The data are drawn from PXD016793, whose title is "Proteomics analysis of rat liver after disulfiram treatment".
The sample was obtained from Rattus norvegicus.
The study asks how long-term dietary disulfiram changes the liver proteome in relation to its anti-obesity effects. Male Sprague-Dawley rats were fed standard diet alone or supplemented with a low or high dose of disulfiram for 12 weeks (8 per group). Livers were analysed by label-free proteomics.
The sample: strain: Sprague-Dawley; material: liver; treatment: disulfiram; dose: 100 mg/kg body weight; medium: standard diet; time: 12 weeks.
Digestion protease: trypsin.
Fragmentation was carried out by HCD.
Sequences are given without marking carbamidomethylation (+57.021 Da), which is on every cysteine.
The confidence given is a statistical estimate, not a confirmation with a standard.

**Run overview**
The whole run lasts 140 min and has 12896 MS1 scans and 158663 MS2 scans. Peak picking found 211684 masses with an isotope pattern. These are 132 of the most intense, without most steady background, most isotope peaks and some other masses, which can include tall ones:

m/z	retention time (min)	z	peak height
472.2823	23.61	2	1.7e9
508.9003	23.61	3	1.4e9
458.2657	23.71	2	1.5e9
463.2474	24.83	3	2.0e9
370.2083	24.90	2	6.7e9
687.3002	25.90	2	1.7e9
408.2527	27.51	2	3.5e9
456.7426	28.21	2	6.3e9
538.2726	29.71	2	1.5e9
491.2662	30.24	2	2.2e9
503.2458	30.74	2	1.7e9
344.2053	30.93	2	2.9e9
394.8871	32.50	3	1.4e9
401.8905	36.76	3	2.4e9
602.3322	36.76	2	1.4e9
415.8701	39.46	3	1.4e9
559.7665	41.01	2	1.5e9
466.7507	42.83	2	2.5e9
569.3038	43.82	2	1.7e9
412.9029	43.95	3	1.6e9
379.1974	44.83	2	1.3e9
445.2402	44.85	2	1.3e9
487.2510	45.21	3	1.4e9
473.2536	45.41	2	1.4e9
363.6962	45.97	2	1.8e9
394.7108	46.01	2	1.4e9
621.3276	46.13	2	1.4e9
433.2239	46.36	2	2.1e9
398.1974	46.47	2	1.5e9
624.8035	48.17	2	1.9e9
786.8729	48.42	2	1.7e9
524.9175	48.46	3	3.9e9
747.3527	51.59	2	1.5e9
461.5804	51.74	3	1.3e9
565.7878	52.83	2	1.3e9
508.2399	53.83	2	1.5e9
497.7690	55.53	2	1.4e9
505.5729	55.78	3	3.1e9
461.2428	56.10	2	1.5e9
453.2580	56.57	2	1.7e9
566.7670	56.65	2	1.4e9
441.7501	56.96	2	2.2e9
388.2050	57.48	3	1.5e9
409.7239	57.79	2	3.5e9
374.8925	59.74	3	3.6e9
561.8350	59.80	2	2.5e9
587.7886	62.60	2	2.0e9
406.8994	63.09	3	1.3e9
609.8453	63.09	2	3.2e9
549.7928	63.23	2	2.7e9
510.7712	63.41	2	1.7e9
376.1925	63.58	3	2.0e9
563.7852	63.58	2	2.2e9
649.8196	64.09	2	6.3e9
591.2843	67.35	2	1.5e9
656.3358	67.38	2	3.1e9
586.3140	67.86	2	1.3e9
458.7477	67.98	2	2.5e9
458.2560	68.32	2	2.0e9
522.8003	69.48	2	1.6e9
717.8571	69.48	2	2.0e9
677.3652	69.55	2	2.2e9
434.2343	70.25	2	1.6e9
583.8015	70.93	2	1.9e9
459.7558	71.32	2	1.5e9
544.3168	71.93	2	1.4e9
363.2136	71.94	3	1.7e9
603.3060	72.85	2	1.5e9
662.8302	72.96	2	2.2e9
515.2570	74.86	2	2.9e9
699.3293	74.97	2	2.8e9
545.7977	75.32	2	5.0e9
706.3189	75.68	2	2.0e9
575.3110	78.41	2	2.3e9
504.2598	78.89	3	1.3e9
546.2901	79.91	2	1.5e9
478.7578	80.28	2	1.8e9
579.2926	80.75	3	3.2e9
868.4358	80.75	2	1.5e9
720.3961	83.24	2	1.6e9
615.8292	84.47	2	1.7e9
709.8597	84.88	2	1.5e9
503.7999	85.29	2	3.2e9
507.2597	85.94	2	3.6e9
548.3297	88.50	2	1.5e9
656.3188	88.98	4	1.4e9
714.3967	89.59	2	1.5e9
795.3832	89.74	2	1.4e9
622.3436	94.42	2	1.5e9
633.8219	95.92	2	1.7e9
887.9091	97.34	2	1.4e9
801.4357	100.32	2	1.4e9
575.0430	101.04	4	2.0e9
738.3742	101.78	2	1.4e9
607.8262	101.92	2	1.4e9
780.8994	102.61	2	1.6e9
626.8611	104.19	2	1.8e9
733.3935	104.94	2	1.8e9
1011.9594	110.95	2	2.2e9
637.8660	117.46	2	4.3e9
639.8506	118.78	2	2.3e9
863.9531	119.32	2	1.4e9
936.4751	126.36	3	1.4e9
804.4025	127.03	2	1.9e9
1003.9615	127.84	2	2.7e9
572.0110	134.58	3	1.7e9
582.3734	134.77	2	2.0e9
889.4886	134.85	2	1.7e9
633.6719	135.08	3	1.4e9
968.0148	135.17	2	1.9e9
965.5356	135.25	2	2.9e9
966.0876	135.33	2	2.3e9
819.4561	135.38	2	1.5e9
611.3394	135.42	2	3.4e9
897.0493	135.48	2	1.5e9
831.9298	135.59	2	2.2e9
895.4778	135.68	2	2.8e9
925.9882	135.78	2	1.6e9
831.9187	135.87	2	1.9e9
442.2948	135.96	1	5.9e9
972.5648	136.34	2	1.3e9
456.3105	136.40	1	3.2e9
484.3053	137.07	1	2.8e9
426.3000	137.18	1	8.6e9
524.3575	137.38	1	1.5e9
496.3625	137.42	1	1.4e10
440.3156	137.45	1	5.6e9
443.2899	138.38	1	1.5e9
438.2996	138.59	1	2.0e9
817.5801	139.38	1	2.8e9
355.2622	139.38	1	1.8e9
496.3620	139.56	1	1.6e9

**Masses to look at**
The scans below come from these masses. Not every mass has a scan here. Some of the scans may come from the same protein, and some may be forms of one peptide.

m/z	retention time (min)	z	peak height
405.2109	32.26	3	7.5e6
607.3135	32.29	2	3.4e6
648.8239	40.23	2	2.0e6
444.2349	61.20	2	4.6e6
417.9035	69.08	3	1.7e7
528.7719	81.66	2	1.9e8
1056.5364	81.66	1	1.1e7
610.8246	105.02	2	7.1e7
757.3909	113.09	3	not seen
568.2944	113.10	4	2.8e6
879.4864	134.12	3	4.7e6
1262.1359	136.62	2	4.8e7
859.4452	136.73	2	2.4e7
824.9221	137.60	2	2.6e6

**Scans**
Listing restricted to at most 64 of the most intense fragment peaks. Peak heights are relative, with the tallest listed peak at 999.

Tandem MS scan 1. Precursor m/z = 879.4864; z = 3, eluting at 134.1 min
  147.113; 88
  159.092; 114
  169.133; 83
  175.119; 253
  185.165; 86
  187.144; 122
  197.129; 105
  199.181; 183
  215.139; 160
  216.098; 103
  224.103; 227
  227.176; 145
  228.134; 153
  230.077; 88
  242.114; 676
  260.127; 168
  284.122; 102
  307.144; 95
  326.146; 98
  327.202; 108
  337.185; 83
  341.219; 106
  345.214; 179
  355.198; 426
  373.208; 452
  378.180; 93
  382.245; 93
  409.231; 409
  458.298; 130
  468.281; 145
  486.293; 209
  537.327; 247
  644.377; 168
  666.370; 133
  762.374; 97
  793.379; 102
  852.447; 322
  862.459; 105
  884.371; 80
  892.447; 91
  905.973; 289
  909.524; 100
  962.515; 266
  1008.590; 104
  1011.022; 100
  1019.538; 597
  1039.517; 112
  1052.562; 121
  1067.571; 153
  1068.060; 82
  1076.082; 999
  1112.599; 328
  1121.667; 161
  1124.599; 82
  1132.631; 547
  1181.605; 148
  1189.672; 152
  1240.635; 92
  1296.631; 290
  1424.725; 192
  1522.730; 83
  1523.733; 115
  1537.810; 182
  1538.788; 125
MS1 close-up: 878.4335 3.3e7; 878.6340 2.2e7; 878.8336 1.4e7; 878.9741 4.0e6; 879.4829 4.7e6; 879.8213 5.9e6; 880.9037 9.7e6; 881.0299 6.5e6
Proposed peptide: GTTLIINLSSVLKDETVWEKPHR
Conf.: 0.99
From: Cytochrome P450 2D1 (Cyp2d1, P10633)
Fragment matches: 1076.082 = y18(2+), 242.114 = b3-H2O, 1019.538 = y17(2+), 1132.631 = y19(2+), 373.208 = b4, 355.198 = b4-H2O, 409.231 = y3, 852.447 = y6, 1296.631 = y10, 905.973 = y15(2+), 962.515 = y16(2+), 175.119 = y1, 537.327 = y4, 486.293 = b5, 1424.725 = y11, 199.181 = internal-LI-CO, 1537.810 = y12, 345.214 = a4, 260.127 = b3, 215.139 = internal-TL, 228.134 = internal-IN, 1067.571 = y18-NH3(2+), 1181.605 = y9, 468.281 = b5-H2O, 227.176 = internal-LI, 666.370 = y5, 458.298 = a5, 187.144 = internal-TL-CO, 1052.562 = y8, 159.092 = imm(W), 341.219 = internal-IIN, 197.129 = internal-TL-H2O, 862.459 = y14(2+), 1011.022 = y17-NH3(2+)

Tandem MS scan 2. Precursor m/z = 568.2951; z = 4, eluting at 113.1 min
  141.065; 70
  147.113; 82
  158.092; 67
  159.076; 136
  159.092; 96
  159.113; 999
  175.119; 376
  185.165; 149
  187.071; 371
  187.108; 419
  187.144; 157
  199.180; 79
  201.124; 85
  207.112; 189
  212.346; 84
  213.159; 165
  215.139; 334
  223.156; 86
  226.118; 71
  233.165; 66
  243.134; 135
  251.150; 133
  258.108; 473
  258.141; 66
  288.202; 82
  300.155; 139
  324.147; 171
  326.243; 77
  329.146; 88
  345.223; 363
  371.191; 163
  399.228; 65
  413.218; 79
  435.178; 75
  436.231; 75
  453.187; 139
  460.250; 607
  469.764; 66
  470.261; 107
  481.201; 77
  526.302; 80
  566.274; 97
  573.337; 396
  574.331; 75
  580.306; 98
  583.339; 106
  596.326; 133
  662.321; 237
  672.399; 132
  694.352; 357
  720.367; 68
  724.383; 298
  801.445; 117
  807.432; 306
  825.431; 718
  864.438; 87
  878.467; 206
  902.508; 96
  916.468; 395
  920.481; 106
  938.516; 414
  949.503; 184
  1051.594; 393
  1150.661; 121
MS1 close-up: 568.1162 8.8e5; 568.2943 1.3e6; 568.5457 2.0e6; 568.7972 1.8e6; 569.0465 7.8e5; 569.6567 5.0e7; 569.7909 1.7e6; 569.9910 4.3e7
Proposed peptide: IEWHLNAFNTKDEVIDAVR
Conf.: 0.99
From: Collagen alpha-1(XIV) chain (Col14a1, A6HRH1)
Fragment matches: 460.250 = y4, 573.337 = y5, 916.468 = y8, 175.119 = y1, 345.223 = y3, 215.139 = a2, 453.187 = internal-EWH, 300.155 = internal-IDA, 243.134 = b2, 672.399 = y6, 801.445 = y7, 566.274 = b4, 159.092 = imm(W), 864.438 = b7, 436.231 = internal-HLNA, 435.178 = internal-EWH-H2O, 158.092 = y1-NH3

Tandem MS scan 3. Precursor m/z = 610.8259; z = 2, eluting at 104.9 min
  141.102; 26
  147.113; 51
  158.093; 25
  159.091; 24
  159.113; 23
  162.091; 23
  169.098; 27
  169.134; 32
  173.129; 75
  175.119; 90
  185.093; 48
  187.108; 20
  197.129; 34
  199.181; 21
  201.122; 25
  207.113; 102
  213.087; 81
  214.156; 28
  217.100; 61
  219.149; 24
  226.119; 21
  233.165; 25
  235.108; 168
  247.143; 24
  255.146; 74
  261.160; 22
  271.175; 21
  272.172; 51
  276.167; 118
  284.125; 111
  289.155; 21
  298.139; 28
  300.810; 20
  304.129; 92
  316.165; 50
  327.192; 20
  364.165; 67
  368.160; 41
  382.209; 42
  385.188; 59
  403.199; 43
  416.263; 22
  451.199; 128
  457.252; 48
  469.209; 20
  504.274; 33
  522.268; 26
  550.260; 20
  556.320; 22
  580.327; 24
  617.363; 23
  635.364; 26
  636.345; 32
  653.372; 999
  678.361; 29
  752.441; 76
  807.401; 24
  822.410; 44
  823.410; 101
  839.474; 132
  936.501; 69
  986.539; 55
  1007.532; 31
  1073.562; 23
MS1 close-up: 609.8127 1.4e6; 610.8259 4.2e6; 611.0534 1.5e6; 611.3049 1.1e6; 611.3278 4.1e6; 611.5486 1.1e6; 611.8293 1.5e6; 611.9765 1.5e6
Proposed peptide: FSFSVPVGQPR
Conf.: 0.99
From: Cytochrome P450 2D1 (Cyp2d1, P10633)
Fragment matches: 653.372 = y6, 235.108 = b2, 839.474 = y8, 451.199 = b4-H2O, 207.113 = a2, 175.119 = y1, 752.441 = y7, 255.146 = y2-NH3, 364.165 = b3-H2O, 217.100 = b2-H2O, 986.539 = y9, 272.172 = y2, 457.252 = y4, 382.209 = internal-PVGQ, 197.129 = internal-VP, 636.345 = y6-NH3, 169.134 = internal-VP-CO, 169.098 = internal-SV-H2O, 158.093 = y1-NH3, 159.113 = internal-SV-CO, 556.320 = y5, 226.119 = internal-QP, 469.209 = b4, 327.192 = y6(2+), 187.108 = internal-SV

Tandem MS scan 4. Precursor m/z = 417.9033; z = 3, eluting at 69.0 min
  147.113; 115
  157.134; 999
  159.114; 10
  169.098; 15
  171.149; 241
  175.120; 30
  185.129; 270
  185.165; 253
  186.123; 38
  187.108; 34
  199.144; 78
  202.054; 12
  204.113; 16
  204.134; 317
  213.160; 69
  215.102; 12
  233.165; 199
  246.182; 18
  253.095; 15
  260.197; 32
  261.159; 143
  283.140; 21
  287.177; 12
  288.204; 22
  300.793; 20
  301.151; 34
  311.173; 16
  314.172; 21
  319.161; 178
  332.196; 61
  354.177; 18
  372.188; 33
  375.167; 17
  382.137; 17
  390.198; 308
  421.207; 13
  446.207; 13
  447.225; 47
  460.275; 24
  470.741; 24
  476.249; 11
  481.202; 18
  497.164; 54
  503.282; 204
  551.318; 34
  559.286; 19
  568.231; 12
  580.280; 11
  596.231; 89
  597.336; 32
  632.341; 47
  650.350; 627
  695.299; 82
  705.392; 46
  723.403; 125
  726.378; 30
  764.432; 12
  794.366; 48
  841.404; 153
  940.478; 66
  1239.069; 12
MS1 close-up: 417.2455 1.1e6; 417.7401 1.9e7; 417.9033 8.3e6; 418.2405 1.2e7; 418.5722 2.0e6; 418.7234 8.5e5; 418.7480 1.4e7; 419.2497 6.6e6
Proposed peptide: LVVVDEHDVVK
Conf.: 0.90
From: 5'-AMP-activated protein kinase subunit gamma-1 (Prkag1, P80385)
Fragment matches: 185.165 = a2, 841.404 = y7, 147.113 = y1, 213.160 = b2, 940.478 = y8, 597.336 = y5, 726.378 = y6, 460.275 = y4, 470.741 = y8(2+), 246.182 = y2, 421.207 = y7(2+)

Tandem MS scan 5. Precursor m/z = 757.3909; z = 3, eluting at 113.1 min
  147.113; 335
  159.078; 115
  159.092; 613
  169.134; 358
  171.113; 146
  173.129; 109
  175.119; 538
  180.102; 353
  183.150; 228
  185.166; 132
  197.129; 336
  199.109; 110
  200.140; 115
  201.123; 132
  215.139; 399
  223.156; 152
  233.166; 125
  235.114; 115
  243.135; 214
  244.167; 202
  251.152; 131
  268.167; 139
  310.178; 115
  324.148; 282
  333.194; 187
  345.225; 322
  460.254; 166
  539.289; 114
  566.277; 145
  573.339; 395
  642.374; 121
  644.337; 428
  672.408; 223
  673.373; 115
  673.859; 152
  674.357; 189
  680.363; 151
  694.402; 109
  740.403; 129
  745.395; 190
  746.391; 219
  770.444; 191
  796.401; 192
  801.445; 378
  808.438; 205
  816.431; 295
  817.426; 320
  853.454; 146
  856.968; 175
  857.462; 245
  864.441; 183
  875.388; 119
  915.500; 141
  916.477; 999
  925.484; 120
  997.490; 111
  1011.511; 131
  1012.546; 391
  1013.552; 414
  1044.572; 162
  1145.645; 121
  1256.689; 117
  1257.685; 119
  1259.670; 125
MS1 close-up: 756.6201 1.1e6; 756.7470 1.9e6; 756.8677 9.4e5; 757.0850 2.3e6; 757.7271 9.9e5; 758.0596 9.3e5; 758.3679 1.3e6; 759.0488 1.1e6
Same neutral mass as scan 2, at another charge and at about the same time. Shared peaks include that scan's b7, y1, y3, y4, y5, y6, y7 and y8.
Proposed peptide: IEWHLNAFNTKDEVIDAVR
Conf.: 0.99
From: Collagen alpha-1(XIV) chain (Col14a1, A6HRH1)
Fragment matches: 916.477 = y8, 159.092 = imm(W), 175.119 = y1, 215.139 = a2, 573.339 = y5, 801.445 = y7, 345.225 = y3, 672.408 = y6, 243.135 = b2, 864.441 = b7, 460.254 = y4, 1044.572 = y9, 566.277 = b4, 1011.511 = b8, 1259.670 = y11

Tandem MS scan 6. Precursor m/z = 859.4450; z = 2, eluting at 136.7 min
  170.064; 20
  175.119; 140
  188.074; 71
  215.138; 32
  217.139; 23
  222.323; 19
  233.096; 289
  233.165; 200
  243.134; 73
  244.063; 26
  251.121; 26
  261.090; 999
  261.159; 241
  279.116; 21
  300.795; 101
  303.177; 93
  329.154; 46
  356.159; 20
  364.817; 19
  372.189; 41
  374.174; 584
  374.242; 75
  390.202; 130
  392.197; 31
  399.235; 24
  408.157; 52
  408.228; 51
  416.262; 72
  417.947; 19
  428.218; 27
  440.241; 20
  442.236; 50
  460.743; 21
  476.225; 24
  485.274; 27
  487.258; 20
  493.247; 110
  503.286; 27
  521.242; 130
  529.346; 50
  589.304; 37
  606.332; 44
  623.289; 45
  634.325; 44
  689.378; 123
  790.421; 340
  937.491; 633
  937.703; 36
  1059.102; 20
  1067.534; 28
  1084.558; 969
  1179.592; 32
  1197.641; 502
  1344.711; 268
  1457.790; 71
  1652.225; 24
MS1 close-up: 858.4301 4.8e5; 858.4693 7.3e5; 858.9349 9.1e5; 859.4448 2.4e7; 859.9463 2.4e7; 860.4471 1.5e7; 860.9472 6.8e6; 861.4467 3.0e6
Proposed peptide: MELFLFFTCLLQR
Conf.: 0.99
From: Cytochrome P450 2D1 (Cyp2d1, P10633) (or a close relative)
Fragment matches: 261.090 = b2, 1084.558 = y8, 937.491 = y7, 374.174 = b3, 1197.641 = y9, 790.421 = y6, 233.096 = a2, 1344.711 = y10, 261.159 = internal-LF, 233.165 = internal-LF-CO, 175.119 = y1, 521.242 = b4, 390.202 = internal-ELF, 689.378 = y5, 493.247 = a4, 303.177 = y2, 374.242 = internal-LFL, 243.134 = internal-EL, 416.262 = y3, 1457.790 = y11, 408.228 = internal-FLF, 529.346 = y4, 634.325 = b5, 606.332 = a5, 372.189 = internal-ELF-H2O, 215.138 = internal-EL-CO, 1067.534 = y8-NH3, 503.286 = internal-ELFL, 399.235 = y3-NH3, 356.159 = b3-H2O

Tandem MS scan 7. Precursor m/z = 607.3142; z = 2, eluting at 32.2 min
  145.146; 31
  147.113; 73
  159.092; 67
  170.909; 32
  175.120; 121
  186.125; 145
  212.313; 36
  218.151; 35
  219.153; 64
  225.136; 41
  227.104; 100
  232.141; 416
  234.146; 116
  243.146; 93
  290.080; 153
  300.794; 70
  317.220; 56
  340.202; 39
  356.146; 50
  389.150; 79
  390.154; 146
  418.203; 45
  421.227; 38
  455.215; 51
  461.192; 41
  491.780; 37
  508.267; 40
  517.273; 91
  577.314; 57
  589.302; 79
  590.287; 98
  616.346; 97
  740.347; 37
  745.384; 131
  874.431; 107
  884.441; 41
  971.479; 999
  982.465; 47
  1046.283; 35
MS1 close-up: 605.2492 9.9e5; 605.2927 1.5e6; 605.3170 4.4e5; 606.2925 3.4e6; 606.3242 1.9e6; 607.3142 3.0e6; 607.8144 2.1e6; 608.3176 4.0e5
Proposed peptide: GGKPEEVVADGR
Conf.: 0.99
From: Collagen alpha-1(XIV) chain (Col14a1, A6HRH1)
Fragment matches: 971.479 = y9, 232.141 = y2, 186.125 = internal-GK, 745.384 = y7, 175.120 = y1, 874.431 = y8, 227.104 = internal-PE, 616.346 = y6, 243.146 = b3, 517.273 = y5, 455.215 = internal-PEEV, 356.146 = internal-PEE, 982.465 = b10, 418.203 = y4, 225.136 = b3-H2O, 340.202 = b4

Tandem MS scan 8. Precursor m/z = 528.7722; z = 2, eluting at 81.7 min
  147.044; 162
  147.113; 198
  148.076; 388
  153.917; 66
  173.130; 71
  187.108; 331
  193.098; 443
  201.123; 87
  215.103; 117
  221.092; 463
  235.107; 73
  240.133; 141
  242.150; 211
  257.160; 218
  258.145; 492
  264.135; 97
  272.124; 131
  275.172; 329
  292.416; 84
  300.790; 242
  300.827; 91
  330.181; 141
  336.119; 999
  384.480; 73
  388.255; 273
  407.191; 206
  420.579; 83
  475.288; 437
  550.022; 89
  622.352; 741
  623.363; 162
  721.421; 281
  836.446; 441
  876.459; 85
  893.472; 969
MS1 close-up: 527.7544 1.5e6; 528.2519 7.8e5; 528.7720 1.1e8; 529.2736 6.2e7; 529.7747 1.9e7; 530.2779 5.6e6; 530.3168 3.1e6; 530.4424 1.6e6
Proposed peptide: YGDVFSLQK
Conf.: 0.99
From: Cytochrome P450 2D1 (Cyp2d1, P10633)
Fragment matches: 336.119 = b3, 893.472 = y8, 622.352 = y5, 258.145 = y2-NH3, 221.092 = b2, 193.098 = a2, 836.446 = y7, 475.288 = y4, 187.108 = internal-DV-CO, 275.172 = y2, 721.421 = y6, 388.255 = y3, 257.160 = y2-H2O, 242.150 = internal-LQ, 147.113 = y1, 272.124 = internal-GDV, 215.103 = internal-DV, 201.123 = internal-SL, 235.107 = internal-FS, 173.130 = internal-SL-CO

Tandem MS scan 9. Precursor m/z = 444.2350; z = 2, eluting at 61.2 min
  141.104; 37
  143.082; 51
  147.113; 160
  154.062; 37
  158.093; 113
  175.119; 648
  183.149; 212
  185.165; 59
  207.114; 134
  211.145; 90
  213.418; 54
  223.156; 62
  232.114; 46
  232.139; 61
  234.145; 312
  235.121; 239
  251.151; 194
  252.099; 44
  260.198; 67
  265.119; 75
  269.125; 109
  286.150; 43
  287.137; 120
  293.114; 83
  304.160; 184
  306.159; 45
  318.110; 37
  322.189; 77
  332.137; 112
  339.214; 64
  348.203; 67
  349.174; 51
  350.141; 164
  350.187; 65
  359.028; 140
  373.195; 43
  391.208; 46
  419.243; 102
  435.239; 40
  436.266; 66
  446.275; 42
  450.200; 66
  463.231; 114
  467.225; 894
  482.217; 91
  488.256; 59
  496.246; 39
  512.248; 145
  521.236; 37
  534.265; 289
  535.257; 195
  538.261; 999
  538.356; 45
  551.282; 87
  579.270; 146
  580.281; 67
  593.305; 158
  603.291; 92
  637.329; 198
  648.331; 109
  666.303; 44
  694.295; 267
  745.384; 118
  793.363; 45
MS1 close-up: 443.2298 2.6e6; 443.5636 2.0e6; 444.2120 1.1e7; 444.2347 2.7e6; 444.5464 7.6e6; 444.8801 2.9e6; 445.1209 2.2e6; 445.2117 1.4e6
Proposed peptide: AAPLWDSK
Conf.: 0.90
From: 5'-AMP-activated protein kinase subunit gamma-1 (Prkag1, P80385)
Fragment matches: 234.145 = y2, 535.257 = y4, 147.113 = y1, 745.384 = y6, 648.331 = y5, 349.174 = y3, 143.082 = b2, 373.195 = y6(2+)
Probable co-eluting peptide: DPHLACVAYER [z=3] - 175.119 = y1, 304.160 = y2, 463.231 = b4, 467.225 = y3, 534.265 = b5, 538.261 = y4, 637.329 = y5, 694.295 = b6, 793.363 = b7

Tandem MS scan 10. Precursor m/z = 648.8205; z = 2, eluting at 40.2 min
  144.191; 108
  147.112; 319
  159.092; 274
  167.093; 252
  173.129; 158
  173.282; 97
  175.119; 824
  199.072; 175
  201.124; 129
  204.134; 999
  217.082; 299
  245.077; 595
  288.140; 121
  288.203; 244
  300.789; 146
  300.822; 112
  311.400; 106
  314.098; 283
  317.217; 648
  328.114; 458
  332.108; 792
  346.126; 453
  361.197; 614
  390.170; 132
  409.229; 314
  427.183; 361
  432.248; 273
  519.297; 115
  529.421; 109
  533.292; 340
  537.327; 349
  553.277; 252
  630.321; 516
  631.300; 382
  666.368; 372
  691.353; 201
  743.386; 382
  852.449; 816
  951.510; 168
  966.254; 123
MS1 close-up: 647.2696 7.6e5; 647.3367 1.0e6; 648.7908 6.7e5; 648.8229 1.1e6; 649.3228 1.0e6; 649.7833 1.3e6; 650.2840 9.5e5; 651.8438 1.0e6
Compared with scan 1, the neutral mass is about 1339.81 Da lighter. The peaks in common include that scan's y1, y3, y4, y5 and y6.
Proposed peptide: DETVWEKPHR
Conf.: 0.99
From: Cytochrome P450 2D1 (Cyp2d1, P10633)
Fragment matches: 175.119 = y1, 852.449 = y6, 245.077 = b2, 328.114 = b3-H2O, 346.126 = b3, 666.368 = y5, 427.183 = b4-H2O, 537.327 = y4, 409.229 = y3, 217.082 = a2, 159.092 = imm(W), 951.510 = y7

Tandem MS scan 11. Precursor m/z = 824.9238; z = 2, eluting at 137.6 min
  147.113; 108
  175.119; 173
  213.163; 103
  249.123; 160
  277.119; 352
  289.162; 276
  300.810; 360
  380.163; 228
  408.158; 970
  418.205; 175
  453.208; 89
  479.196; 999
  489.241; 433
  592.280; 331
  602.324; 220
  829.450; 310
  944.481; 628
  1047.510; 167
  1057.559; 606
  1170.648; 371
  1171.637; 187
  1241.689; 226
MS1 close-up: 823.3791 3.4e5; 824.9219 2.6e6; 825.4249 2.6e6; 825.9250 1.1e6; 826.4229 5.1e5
Proposed peptide: (+27.99)-TFMALLDNLLAENR
Conf.: 0.75
Next best: T(+27.99)FMALLDNLLAENR, probability 0.15
The fragments leave the site open.
From: Cytochrome P450 2D1 (Cyp2d1, P10633)
Fragment matches, assuming the first: 479.196 = b4, 408.158 = b3, 944.481 = y8, 1057.559 = y9, 489.241 = y4, 1170.648 = y10, 277.119 = b2, 592.280 = b5, 829.450 = y7, 289.162 = y2, 380.163 = a3, 1241.689 = y11, 602.324 = y5, 418.205 = y3, 175.119 = y1, 1047.510 = b9, 249.123 = a2

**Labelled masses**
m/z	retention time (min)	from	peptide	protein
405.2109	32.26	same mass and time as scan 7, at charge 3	GGKPEEVVADGR	Col14a1
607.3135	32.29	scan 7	GGKPEEVVADGR	Col14a1
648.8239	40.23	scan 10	DETVWEKPHR	Cyp2d1
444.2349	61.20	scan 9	AAPLWDSK	Prkag1
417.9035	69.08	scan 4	LVVVDEHDVVK	Prkag1
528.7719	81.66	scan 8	YGDVFSLQK	Cyp2d1
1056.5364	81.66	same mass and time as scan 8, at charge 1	YGDVFSLQK	Cyp2d1
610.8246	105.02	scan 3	FSFSVPVGQPR	Cyp2d1
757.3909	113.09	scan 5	IEWHLNAFNTKDEVIDAVR	Col14a1
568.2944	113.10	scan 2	IEWHLNAFNTKDEVIDAVR	Col14a1
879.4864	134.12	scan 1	GTTLIINLSSVLKDETVWEKPHR	Cyp2d1
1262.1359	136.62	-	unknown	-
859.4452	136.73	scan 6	MELFLFFTCLLQR	Cyp2d1 (or a close relative)
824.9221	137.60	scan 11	(+27.99)-TFMALLDNLLAENR (site uncertain)	Cyp2d1

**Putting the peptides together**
- Scans 1, 3, 6, 8, 10 and 11: 6 peptides of Cytochrome P450 2D1 (Cyp2d1, P10633). These scans cover residues 68-76, 249-262, 395-417 and 454-477 of its 504 residues. 1 of the peptides could also come from a close relative.
- Scans 2, 5 and 7: 2 peptides of Collagen alpha-1(XIV) chain (Col14a1, A6HRH1). These scans cover residues 209-227 and 393-404 of its 1794 residues.
- Scans 4 and 9: 2 peptides of 5'-AMP-activated protein kinase subunit gamma-1 (Prkag1, P80385). These scans cover residues 70-77 and 299-309 of its 330 residues.